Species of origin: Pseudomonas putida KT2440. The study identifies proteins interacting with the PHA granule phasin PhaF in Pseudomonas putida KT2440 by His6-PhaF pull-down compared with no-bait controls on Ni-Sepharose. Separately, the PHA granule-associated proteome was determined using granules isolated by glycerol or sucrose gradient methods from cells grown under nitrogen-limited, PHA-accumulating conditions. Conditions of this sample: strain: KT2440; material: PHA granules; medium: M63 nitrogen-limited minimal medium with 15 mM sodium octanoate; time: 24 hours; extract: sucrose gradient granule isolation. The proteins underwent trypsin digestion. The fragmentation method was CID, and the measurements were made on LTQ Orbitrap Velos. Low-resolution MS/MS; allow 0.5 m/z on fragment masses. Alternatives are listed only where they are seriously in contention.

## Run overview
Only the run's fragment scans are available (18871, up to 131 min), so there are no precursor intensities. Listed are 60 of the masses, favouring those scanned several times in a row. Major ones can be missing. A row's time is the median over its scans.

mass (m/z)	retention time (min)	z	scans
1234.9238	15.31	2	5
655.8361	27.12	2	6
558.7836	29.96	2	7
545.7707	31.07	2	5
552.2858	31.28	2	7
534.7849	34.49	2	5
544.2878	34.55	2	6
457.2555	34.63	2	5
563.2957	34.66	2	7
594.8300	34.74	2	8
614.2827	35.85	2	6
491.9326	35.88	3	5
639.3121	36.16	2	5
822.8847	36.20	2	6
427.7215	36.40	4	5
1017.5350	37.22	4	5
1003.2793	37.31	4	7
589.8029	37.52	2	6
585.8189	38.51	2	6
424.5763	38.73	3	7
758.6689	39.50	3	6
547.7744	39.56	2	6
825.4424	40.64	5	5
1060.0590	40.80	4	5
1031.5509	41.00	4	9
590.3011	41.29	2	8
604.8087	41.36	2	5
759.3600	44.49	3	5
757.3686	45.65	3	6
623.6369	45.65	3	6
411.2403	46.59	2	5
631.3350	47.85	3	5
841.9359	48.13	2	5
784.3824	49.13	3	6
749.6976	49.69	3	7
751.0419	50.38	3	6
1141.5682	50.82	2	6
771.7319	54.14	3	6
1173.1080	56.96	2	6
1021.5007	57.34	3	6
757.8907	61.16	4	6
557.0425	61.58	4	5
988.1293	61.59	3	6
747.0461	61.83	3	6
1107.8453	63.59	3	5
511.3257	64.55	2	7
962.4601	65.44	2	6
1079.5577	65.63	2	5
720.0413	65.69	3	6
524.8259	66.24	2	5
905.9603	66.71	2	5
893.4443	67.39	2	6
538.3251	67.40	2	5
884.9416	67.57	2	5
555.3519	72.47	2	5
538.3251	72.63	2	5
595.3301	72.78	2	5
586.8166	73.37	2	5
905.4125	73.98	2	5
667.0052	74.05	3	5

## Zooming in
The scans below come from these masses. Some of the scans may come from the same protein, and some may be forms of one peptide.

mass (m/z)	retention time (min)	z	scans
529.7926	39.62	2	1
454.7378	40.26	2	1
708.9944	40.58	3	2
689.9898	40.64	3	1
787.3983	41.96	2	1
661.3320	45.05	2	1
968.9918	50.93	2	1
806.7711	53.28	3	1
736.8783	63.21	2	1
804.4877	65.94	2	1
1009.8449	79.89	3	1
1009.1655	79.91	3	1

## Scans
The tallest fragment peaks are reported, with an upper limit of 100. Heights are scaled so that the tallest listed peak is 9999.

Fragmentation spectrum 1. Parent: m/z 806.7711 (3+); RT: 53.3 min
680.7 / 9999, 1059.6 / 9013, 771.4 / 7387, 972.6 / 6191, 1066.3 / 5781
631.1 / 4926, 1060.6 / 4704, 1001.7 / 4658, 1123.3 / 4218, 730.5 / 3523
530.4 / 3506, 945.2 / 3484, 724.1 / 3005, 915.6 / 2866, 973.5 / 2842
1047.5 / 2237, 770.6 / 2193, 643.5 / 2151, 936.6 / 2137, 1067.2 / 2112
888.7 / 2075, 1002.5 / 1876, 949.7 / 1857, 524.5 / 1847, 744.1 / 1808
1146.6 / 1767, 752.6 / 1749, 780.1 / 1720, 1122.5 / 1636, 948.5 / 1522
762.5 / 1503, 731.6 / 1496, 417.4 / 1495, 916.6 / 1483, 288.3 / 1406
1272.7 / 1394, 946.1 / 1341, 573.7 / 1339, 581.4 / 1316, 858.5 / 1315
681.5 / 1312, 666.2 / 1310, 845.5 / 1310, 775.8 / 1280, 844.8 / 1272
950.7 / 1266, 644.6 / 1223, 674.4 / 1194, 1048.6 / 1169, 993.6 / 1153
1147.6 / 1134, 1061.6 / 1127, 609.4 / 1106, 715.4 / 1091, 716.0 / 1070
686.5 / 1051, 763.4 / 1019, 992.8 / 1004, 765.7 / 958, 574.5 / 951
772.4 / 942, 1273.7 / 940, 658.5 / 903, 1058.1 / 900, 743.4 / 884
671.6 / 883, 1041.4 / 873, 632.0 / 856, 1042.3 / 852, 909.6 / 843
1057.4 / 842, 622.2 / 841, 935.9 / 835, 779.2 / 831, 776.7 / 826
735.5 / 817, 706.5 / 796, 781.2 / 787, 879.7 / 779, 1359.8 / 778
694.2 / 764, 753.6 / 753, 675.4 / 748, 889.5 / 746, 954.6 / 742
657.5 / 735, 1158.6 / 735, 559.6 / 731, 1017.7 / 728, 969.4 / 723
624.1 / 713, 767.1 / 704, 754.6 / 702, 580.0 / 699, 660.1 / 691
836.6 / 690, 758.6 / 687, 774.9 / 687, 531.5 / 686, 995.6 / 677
Matched peaks:
288.3	y2 +LR
417.4	y3 +E
530.4	y4 +L
643.5	y5 +L
730.5	y6 +S
858.5	y7 +Q
915.6	y8 +G
972.6	y9 +G
1059.6	y10 +S
1158.6	y11 +V
580.0	y11^2
1272.7	y12 +N
686.5	y13^2 +V
660.1	y18^3
1017.7	y19^2 +G
948.5	b9
1047.5	b10 +V
524.5	b10^2
1146.6	b11 +V
631.1	b12^2 +N
1359.8	b13 +V
680.7	b13^2
724.1	b14^2 +S
752.6	b15^2 +G
888.7	b18^2 +GQS
945.2	b19^2 +L
1001.7	b20^2 +L
1066.3	b21^2 +E
954.6	y9-H2O
671.6	b13-H2O^2
743.4	b15-H2O^2
879.7	b18-H2O^2
531.5	y4+i
731.6	y6+i
916.6	y8+i
973.5	y9+i
1048.6	b10+i
1060.6	y10+i
1147.6	b11+i
1273.7	y12+i
Hits:
1) AALEGQHIQVVNVSGGQSLLELR - 0.99
Source protein: Sarcosine oxidase subunit gamma (soxG, Q88R08)

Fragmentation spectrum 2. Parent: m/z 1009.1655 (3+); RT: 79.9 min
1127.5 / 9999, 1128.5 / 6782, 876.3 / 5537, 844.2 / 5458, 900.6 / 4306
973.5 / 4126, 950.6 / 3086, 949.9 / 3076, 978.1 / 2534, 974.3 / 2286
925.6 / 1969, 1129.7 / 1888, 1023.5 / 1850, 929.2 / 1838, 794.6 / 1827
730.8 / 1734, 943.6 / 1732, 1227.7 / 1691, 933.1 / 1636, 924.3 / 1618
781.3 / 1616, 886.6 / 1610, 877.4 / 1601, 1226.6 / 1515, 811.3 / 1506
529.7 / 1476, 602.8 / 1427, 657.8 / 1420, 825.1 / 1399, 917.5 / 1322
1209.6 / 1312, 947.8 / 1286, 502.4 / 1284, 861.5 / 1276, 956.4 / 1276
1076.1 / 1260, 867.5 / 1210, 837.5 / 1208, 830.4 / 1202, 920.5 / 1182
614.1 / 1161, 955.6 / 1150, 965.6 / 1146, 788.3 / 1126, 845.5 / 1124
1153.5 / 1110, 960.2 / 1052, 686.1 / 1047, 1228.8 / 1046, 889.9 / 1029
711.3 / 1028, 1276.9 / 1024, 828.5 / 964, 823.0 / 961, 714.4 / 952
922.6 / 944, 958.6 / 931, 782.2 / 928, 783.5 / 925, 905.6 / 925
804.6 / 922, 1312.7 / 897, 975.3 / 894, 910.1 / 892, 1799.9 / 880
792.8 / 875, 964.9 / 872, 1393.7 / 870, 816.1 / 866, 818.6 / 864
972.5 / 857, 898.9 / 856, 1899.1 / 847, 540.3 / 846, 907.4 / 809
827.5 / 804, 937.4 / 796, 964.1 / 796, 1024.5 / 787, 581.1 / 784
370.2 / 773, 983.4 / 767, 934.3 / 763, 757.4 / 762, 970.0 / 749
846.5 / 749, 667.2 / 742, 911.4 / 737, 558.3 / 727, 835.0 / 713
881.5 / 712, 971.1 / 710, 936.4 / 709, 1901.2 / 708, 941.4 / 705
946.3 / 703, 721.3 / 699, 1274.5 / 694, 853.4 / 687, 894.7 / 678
Matched peaks:
788.3	y7
973.5	y9 +GQ
1127.5	y11 +PG
1226.6	y12 +V
783.5	y15^2 +LLI
933.1	b8
1274.5	b11 +PDE
844.2	b14^2 +WLL
1799.9	b15 +I
900.6	b15^2
949.9	b16^2 +V
956.4	y9-NH3
835.0	b14-H2O^2
876.3	b7 or y16^2
934.3	b8+i
1128.5	y11+i
Hits:
1) DM(ox)SLQWVGPDEWLLIVPGGQELAAEQK - 0.85
2) other - 0.15
Source protein: Sarcosine oxidase subunit gamma (soxG, Q88R08)

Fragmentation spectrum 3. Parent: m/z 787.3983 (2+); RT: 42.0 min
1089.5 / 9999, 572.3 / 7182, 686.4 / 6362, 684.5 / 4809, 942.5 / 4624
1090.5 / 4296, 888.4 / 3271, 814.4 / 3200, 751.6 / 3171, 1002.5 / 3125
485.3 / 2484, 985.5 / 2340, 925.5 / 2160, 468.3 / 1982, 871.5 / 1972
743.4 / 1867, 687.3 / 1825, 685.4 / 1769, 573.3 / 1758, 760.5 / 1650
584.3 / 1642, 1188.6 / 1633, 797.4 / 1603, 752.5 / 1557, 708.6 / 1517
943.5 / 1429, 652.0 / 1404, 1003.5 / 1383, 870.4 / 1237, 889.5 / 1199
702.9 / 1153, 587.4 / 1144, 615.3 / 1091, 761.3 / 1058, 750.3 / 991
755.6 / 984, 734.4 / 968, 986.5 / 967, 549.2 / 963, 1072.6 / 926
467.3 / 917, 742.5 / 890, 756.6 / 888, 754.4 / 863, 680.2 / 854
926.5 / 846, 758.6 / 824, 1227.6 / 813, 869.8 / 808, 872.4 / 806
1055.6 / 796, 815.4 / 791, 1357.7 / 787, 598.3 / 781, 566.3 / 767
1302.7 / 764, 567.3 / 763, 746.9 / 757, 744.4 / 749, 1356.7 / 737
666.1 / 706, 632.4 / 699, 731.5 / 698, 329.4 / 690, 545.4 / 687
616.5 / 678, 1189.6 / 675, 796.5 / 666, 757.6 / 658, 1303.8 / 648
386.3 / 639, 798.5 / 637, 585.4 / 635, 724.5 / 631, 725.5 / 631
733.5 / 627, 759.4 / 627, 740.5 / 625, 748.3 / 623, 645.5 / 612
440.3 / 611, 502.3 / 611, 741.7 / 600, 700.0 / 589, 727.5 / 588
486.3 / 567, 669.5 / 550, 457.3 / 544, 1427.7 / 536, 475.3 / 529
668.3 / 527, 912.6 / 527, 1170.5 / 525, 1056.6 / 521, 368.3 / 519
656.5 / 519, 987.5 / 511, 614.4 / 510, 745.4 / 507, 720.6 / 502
Matched peaks:
475.3	y5
572.3	y6 +P
686.4	y7 +N
814.4	y8 +Q
942.5	y9 +Q
1089.5	y10 +F
545.4	y10^2
1188.6	y11 +V
1302.7	y12 +N
652.0	y12^2
708.6	y13^2 +I
386.3	b4
485.3	b5 +V
632.4	b6 +F
760.5	b7 +Q
888.4	b8 +Q
1002.5	b9 +N
1227.6	b12 +PGA
1356.7	b13 +E
1427.7	b14 +A
668.3	y7-H2O
797.4	y8-NH3
925.5	y9-NH3
1170.5	y11-H2O
368.3	b4-H2O
467.3	b5-H2O
468.3	b5-NH3
614.4	b6-H2O
615.3	b6-NH3
743.4	b7-NH3
870.4	b8-H2O
871.5	b8-NH3
985.5	b9-NH3
486.3	b5+i
573.3	y6+i
687.3	y7+i
744.4	b7-NH3+i
761.3	b7+i
798.5	y8-NH3+i
815.4	y8+i
872.4	b8-NH3+i
889.5	b8+i
926.5	y9-NH3+i
943.5	y9+i
986.5	b9-NH3+i
1003.5	b9+i
1090.5	y10+i
1189.6	y11+i
1303.8	y12+i
1357.7	b13+i
Hits:
1) SAINVFQQNPGAEAK - 0.99
Source protein: Sarcosine oxidase subunit gamma (soxG, Q88R08)

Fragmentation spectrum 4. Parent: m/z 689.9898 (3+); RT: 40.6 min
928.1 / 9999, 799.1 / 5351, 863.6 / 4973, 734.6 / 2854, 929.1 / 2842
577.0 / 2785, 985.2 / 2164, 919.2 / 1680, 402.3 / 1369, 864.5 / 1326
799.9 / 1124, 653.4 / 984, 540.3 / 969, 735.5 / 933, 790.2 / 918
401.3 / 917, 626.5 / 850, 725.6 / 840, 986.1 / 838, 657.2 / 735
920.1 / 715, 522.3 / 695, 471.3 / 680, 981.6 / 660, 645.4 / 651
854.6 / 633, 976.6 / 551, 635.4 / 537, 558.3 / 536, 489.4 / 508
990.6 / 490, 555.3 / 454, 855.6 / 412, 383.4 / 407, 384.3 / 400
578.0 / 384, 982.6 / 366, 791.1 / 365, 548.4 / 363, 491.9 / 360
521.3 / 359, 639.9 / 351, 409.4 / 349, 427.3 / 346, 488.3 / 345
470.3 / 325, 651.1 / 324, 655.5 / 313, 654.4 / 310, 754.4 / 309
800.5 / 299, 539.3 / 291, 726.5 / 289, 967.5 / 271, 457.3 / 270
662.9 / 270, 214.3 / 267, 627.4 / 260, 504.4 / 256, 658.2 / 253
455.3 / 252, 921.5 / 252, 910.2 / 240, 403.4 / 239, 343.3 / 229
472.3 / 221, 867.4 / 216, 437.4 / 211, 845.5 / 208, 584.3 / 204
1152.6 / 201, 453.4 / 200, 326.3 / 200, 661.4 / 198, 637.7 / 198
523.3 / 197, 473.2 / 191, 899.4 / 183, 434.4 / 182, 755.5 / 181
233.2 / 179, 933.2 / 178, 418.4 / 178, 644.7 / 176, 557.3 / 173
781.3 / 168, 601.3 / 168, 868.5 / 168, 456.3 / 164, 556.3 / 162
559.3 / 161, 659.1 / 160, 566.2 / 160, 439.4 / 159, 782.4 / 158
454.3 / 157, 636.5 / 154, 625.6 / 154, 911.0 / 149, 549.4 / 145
Matched peaks:
555.3	y4
754.4	y6 +AQ
867.4	y7 +L
548.4	y9^2 +LD
1152.6	y10 +G
577.0	y10^2
626.5	y11^2 +V
734.6	y13^2 +ES
799.1	y14^2 +E
863.6	y15^2 +E
928.1	y16^2 +E
985.2	y17^2 +N
214.3	b2 +VN
343.3	b3 +E
725.6	y13-H2O^2
790.2	y14-H2O^2
919.2	y16-H2O^2
556.3	y4+i
755.5	y6+i
Hits:
1) VNEEEESVGLDLAQHNER - 0.99
Source protein: Ammonium transporter (amtB, Q88CE8)

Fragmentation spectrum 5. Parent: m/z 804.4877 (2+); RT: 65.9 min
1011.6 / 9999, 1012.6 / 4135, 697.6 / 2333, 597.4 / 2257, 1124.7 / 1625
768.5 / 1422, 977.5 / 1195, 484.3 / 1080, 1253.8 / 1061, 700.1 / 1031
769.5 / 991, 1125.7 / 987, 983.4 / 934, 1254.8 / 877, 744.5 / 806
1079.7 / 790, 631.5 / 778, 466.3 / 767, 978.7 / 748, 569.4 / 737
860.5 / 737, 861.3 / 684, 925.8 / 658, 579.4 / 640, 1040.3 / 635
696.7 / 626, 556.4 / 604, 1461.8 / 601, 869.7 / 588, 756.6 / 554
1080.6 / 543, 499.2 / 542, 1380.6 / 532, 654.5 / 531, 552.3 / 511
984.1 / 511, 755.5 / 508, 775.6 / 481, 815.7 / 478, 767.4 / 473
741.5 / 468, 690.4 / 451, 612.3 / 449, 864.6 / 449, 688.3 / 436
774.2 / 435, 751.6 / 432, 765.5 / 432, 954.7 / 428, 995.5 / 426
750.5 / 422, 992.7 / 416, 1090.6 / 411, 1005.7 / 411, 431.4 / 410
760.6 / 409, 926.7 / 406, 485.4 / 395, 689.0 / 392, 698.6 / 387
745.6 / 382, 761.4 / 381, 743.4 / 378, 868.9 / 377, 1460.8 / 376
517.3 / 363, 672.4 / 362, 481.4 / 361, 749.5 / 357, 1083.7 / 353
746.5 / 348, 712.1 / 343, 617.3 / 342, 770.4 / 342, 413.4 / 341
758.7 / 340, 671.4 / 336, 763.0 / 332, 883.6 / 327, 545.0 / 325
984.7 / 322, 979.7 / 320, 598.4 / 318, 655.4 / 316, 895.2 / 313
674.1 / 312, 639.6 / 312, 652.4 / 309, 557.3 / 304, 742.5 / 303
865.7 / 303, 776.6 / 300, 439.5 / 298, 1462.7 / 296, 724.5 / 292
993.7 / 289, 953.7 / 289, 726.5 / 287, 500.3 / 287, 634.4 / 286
Matched peaks:
431.4	y4
631.5	y6 +TV
744.5	y7 +L
1011.6	y10 +PVA
1124.7	y11 +L
1253.8	y12 +E
484.3	b5
597.4	b6 +L
864.6	b9 +PVA
977.5	b10 +L
1461.8	b15
726.5	y7-H2O
466.3	b5-H2O
579.4	b6-H2O
775.6	b8-H2O
569.4	a6
765.5	a8
485.4	b5+i
598.4	b6+i
745.6	y7+i
776.6	b8-H2O+i
865.7	b9+i
1012.6	y10+i
1125.7	y11+i
1254.8	y12+i
1462.7	b15+i
Hits:
1) ALGLELPVALTVVANK - 0.99
Source protein: Sarcosine oxidase subunit gamma (soxG, Q88R08)

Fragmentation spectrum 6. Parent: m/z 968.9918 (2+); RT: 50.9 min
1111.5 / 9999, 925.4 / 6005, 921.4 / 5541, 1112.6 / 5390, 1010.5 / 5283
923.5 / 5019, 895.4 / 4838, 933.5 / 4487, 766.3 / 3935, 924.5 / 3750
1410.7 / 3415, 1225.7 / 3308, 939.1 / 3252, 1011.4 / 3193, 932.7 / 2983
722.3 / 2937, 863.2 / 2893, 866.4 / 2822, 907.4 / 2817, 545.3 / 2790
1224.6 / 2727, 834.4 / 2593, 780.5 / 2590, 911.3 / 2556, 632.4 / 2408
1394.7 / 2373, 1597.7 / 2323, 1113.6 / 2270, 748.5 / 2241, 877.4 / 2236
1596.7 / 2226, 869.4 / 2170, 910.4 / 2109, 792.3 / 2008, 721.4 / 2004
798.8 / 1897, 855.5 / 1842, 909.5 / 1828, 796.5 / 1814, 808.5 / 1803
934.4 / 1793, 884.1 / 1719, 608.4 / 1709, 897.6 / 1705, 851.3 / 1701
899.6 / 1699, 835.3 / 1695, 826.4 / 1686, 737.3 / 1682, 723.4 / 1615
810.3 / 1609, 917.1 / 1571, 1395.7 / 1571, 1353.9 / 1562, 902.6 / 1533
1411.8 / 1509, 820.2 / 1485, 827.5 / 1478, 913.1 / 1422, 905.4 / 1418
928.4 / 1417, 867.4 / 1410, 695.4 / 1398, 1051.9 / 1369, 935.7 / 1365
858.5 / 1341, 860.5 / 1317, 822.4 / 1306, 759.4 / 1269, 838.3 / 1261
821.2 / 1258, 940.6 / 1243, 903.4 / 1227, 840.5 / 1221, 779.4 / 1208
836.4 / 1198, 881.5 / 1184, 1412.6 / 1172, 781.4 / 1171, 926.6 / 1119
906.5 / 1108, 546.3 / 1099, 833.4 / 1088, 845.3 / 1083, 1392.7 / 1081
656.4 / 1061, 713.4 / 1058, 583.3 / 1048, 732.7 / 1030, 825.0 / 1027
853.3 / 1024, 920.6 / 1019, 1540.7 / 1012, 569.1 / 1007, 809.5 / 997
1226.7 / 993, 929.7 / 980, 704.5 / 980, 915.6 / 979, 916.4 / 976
Matched peaks:
545.3	y5
632.4	y6 +S
779.4	y7 +F
866.4	y8 +S
923.5	y9 +G
1010.5	y10 +S
1111.5	y11 +T
1224.6	y12 +I
1410.7	y14 +GE
1596.7	y16 +GE
855.5	y17^2 +I
884.1	y18^2 +G
713.4	b8
826.4	b9 +I
905.4	y9-H2O
695.4	b8-H2O
808.5	b9-H2O
909.5	b10-H2O
1392.7	b15 or y14-H2O
546.3	y5+i
809.5	b9-H2O+i
867.4	y8+i
924.5	y9+i
1011.4	y10+i
1112.6	y11+i
1411.8	y14+i
1597.7	y16+i
Hits:
1) VAGIGEGEITSGSFSPTLSK - 0.99
Source protein: Aminomethyltransferase (gcvT, Q88CI7)

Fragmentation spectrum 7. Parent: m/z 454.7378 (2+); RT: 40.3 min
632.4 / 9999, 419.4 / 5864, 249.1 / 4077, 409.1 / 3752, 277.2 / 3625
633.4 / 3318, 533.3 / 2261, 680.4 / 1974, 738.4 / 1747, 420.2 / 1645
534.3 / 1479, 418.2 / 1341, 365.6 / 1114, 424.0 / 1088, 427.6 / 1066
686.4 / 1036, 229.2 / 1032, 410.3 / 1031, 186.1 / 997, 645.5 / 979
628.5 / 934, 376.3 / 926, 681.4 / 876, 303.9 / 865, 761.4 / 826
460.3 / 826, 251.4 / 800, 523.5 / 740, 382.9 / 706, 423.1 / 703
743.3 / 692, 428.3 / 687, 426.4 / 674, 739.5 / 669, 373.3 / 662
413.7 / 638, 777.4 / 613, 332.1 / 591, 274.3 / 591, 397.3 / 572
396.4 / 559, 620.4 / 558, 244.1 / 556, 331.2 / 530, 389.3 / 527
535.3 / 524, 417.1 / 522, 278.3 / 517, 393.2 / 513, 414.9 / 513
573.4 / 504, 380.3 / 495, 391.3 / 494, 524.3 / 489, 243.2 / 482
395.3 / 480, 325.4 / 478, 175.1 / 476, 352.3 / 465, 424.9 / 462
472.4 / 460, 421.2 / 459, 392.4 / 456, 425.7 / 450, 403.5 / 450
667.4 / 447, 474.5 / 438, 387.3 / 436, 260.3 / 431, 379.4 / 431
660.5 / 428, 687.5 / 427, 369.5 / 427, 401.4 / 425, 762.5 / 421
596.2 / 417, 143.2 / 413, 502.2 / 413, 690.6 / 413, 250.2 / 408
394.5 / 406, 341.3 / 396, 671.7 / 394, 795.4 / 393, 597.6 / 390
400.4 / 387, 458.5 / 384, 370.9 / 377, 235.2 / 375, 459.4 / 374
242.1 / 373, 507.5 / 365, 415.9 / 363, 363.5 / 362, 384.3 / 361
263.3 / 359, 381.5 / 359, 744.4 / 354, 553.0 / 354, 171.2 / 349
Matched peaks:
260.3	y2 +IK
331.2	y3 +A
533.3	y5 +SD
632.4	y6 +V
761.4	y7 +E
277.2	b2 +FE
376.3	b3 +V
243.2	y2-NH3
249.1	a2
633.4	y6+i
Hits:
1) FEVSDAIK - 0.75
2) other - 0.25
Source protein: Phosphoenolpyruvate carboxykinase (ATP) (pckA, A5VX32), if the peptide is right

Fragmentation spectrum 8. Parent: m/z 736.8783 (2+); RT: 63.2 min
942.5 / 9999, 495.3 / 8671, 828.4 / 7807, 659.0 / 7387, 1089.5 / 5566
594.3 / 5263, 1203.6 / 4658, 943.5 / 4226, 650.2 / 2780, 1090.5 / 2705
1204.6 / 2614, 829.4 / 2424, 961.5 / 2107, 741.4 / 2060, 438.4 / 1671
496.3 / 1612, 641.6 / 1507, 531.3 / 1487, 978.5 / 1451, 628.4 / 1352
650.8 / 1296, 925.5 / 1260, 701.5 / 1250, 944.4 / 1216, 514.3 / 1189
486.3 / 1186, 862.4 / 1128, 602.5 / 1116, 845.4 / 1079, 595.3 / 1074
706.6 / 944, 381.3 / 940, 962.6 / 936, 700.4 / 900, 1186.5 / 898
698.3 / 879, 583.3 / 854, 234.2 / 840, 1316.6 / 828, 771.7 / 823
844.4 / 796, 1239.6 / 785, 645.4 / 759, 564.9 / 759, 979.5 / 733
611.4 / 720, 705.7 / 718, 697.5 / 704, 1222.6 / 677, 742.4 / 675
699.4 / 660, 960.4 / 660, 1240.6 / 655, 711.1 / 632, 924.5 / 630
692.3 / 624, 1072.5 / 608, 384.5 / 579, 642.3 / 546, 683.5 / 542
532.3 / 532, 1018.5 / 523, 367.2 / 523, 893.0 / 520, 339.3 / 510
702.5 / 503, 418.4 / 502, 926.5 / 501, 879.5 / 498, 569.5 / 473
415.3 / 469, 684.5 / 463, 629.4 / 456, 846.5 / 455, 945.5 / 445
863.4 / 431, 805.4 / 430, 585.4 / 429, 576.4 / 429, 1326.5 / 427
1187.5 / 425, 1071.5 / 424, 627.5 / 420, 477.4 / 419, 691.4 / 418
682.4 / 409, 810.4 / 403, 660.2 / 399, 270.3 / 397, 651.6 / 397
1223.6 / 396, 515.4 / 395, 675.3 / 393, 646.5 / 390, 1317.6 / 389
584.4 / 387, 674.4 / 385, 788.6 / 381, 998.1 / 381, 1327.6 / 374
Matched peaks:
234.2	y2 +SK
381.3	y3 +F
438.4	y4 +G
495.3	y5 +G
594.3	y6 +V
741.4	y7 +F
828.4	y8 +S
942.5	y9 +N
1089.5	y10 +F
1203.6	y11 +N
602.5	y11^2
1316.6	y12 +L
659.0	y12^2
270.3	b3 +GVL
531.3	b5 +NF
645.4	b6 +N
879.5	b8 +SF
978.5	b9 +V
1239.6	b12 +GGF
576.4	y6-H2O
810.4	y8-H2O
924.5	y9-H2O
925.5	y9-NH3
1071.5	y10-H2O
1072.5	y10-NH3
1186.5	y11-NH3
367.2	b4-NH3
514.3	b5-NH3
627.5	b6-H2O
628.4	b6-NH3
862.4	b8-NH3
960.4	b9-H2O
961.5	b9-NH3
1018.5	b10-NH3
1222.6	b12-NH3
496.3	y5+i
515.4	b5-NH3+i
532.3	b5+i
595.3	y6+i
629.4	b6-NH3+i
646.5	b6+i
742.4	y7+i
829.4	y8+i
863.4	b8-NH3+i
926.5	y9-NH3+i
943.5	y9+i
962.6	b9-NH3+i
979.5	b9+i
1090.5	y10+i
1187.5	y11-NH3+i
1204.6	y11+i
1223.6	b12-NH3+i
1240.6	b12+i
1317.6	y12+i
Hits:
1) GVLNFNSFVGGFSK - 0.99
Source protein: Ammonium transporter (amtB, Q88CE8)

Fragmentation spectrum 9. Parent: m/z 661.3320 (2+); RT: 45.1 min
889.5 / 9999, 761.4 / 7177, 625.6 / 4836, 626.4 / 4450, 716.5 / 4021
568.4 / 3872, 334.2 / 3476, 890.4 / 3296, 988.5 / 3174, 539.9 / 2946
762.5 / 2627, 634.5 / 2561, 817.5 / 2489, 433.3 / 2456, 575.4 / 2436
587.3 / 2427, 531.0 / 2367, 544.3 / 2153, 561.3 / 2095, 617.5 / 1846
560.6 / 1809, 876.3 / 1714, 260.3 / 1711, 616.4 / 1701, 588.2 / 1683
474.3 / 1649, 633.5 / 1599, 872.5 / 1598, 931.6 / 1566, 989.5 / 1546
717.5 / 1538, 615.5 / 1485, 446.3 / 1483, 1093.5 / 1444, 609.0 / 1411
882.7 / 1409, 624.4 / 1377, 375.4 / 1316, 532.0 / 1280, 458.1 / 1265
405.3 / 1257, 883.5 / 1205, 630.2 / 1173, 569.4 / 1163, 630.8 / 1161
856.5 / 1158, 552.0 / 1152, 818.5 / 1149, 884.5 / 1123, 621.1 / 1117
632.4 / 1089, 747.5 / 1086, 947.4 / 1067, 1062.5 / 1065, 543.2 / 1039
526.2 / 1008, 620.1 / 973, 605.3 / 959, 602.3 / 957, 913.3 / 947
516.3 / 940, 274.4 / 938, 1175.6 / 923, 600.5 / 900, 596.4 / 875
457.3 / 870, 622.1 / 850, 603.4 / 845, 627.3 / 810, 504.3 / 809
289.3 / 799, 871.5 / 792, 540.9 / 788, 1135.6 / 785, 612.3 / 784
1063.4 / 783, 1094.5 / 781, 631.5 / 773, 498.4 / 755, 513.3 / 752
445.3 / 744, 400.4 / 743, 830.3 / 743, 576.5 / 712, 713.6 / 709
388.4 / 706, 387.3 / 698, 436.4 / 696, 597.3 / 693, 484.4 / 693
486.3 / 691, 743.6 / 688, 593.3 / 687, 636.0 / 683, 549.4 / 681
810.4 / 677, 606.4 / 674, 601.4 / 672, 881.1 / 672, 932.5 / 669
Matched peaks:
260.3	y2 +LK
375.4	y3 +D
446.3	y4 +A
575.4	y5 +E
761.4	y7 +VS
889.5	y8 +Q
445.3	y8^2
988.5	y9 +V
1135.6	y10 +F
568.4	y10^2
334.2	b3 +GEF
433.3	b4 +V
561.3	b5 +Q
747.5	b7 +VS
947.4	b9 +EA
1062.5	b10 +D
1175.6	b11 +L
743.6	y7-H2O
871.5	y8-H2O
872.5	y8-NH3
543.2	b5-H2O
544.3	b5-NH3
405.3	a4
576.5	y5+i
762.5	y7+i
890.4	y8+i
989.5	y9+i
1063.4	b10+i
Hits:
1) GEFVQVSEADLK - 0.98
Source protein: Alkyl hydroperoxide reductase C (ahpC, Q88K52)

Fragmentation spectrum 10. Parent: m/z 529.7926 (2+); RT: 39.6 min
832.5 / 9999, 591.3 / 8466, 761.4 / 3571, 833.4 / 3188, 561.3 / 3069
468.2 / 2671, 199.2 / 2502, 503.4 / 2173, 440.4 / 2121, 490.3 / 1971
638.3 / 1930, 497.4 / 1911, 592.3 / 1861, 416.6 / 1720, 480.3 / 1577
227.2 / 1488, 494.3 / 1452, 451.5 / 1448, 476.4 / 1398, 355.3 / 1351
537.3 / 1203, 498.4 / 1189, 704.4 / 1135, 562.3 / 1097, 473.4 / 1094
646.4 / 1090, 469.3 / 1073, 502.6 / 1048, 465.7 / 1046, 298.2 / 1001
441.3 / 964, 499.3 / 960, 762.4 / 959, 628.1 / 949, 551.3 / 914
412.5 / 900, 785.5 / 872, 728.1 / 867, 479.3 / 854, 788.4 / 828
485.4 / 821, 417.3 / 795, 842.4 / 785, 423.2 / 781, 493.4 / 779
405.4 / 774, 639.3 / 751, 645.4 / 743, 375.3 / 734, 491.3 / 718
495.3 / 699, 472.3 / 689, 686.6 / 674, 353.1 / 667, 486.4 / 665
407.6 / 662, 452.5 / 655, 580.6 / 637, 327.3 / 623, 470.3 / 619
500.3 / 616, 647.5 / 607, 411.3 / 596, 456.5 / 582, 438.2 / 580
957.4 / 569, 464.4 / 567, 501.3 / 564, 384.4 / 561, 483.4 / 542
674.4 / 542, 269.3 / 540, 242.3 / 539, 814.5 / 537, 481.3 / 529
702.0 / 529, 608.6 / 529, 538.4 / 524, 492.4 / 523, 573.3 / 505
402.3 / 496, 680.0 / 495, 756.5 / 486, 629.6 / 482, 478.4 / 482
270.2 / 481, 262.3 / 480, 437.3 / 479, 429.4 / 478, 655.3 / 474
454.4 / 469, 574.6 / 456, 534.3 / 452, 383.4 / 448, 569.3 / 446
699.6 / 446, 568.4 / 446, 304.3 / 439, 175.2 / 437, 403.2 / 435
Matched peaks:
175.2	y1 +R
304.3	y2 +E
534.3	y4 +ET
591.3	y5 +G
704.4	y6 +L
761.4	y7 +G
832.5	y8 +A
473.4	y9^2 +L
227.2	b2 +LL
298.2	b3 +A
355.3	b4 +G
468.2	b5 +L
573.3	y5-H2O
814.5	y8-H2O
199.2	a2
327.3	a4
497.4	a6
469.3	b5+i
592.3	y5+i
762.4	y7+i
833.4	y8+i
Hits:
1) LLAGLGETER - 0.99
Source protein: Heme biosynthesis protein (PP_0189, Q88RE2)

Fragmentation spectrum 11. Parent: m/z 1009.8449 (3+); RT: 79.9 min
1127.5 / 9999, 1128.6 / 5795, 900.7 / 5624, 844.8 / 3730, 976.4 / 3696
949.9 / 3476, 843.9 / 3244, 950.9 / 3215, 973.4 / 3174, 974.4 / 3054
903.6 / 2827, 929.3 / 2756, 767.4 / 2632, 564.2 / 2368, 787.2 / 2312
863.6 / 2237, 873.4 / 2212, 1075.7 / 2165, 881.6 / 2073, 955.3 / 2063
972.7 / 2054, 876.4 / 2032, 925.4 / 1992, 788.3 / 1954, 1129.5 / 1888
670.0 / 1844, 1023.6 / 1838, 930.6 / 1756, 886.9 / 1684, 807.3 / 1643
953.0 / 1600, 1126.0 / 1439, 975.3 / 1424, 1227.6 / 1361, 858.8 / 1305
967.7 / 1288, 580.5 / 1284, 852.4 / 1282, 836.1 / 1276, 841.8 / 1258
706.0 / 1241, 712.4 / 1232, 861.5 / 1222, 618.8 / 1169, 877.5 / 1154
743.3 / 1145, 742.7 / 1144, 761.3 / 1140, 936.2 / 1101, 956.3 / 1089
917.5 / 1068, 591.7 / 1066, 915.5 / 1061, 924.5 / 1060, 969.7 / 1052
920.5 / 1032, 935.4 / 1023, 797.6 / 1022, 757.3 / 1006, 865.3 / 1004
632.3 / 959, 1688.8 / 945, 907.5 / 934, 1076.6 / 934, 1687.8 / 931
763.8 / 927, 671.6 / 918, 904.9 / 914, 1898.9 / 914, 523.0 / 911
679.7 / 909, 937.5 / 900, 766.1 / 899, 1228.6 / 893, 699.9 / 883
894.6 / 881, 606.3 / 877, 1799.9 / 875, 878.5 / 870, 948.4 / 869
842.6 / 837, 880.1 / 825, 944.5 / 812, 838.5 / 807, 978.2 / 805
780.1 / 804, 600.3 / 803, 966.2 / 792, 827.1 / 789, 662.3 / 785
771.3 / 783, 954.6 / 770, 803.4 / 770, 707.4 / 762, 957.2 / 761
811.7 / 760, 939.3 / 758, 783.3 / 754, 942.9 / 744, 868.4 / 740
Matched peaks:
973.4	y9
1127.5	y11 +PG
783.3	y15^2
1075.7	y20^2
843.9	b14^2
1799.9	b15 +I
900.7	b15^2
1898.9	b16 +V
949.9	b16^2
771.3	y7-NH3
955.3	y9-H2O
876.4	b7 or y16^2
956.3	y9-H2O+i
1128.6	y11+i
Hits:
1) DM(ox)SLQWVGPDEWLLIVPGGQELAAEQK via the M+2 peak - 0.65
2) other - 0.35
Source protein: Sarcosine oxidase subunit gamma (soxG, Q88R08), if the peptide is right

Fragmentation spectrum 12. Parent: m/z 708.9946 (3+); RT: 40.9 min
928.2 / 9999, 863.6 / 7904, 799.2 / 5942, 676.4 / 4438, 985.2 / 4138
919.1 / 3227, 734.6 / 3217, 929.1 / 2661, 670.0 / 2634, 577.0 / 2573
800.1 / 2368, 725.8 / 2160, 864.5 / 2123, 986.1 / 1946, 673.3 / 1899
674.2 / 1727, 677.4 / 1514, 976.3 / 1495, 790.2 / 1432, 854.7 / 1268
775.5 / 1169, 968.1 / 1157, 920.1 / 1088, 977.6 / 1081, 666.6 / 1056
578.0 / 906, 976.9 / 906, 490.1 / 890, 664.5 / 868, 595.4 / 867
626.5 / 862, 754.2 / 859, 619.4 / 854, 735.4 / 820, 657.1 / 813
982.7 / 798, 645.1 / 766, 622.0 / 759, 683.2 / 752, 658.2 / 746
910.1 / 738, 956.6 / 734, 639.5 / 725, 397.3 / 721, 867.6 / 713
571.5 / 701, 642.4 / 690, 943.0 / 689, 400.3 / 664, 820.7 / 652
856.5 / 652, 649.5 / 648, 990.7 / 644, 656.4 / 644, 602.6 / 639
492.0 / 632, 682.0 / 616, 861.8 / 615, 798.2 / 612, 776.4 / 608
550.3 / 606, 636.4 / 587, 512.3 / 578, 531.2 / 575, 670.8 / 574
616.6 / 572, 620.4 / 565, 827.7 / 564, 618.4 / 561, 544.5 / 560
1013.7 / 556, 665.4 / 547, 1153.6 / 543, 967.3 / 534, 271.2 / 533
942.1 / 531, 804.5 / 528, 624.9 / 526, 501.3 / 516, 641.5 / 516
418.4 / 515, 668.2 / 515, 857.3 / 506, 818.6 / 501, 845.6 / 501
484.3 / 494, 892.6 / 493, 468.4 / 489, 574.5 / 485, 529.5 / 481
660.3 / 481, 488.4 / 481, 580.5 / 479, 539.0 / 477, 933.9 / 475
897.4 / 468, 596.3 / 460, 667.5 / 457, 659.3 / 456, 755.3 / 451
Relative to scan 4, this peptide measures about 57.01 Da heavier. The peaks in common include scan 4's y6, y10^2, y11^2, y13^2, y14^2, y15^2, y16^2 and y17^2. Shifted by that mass: scan 4's b2 to 271.2.
Matched peaks:
683.2	y5
754.2	y6 +A
577.0	y10^2
626.5	y11^2 +V
670.0	y12^2 +S
734.6	y13^2 +E
490.1	y13^3
799.2	y14^2 +E
863.6	y15^2 +E
928.2	y16^2 +E
985.2	y17^2 +N
657.1	y17^3
271.2	b2 +(cam)-VN
919.1	y16-H2O^2
854.7	b15^2 or y15-H2O^2
976.3	b17^2 or y17-H2O^2
755.3	y6+i
Hits:
1) (cam)-VNEEEESVGLDLAQHNER - 0.70
2) other - 0.30
Source protein: Ammonium transporter (amtB, Q88CE8), if the peptide is right

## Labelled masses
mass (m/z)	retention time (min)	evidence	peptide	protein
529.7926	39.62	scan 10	LLAGLGETER	Heme biosynthesis protein (Q88RE2)
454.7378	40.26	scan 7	FEVSDAIK (uncertain)	pckA, if the peptide is right
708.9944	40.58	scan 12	(cam)-VNEEEESVGLDLAQHNER (uncertain)	amtB, if the peptide is right
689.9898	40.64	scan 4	VNEEEESVGLDLAQHNER	amtB
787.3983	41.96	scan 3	SAINVFQQNPGAEAK	soxG
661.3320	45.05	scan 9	GEFVQVSEADLK	ahpC
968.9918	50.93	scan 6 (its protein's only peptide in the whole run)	VAGIGEGEITSGSFSPTLSK	gcvT (rests on one peptide)
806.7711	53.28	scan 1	AALEGQHIQVVNVSGGQSLLELR	soxG
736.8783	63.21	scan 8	GVLNFNSFVGGFSK	amtB
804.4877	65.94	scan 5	ALGLELPVALTVVANK	soxG
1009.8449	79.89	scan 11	DM(ox)SLQWVGPDEWLLIVPGGQELAAEQK via the M+2 peak (uncertain)	soxG, if the peptide is right
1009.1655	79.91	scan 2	DM(ox)SLQWVGPDEWLLIVPGGQELAAEQK	soxG

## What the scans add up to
- Scans 1, 2, 3 and 5: 4 peptides of Sarcosine oxidase subunit gamma (soxG, Q88R08). These scans cover residues 2-16, 68-110 and 113-135 of its 210 residues. Scan 11 may belong here too.
- Scans 4 and 8: 2 peptides of Ammonium transporter (amtB, Q88CE8). These scans cover residues 101-114 and 422-439 of its 443 residues. Scan 12 may belong here too.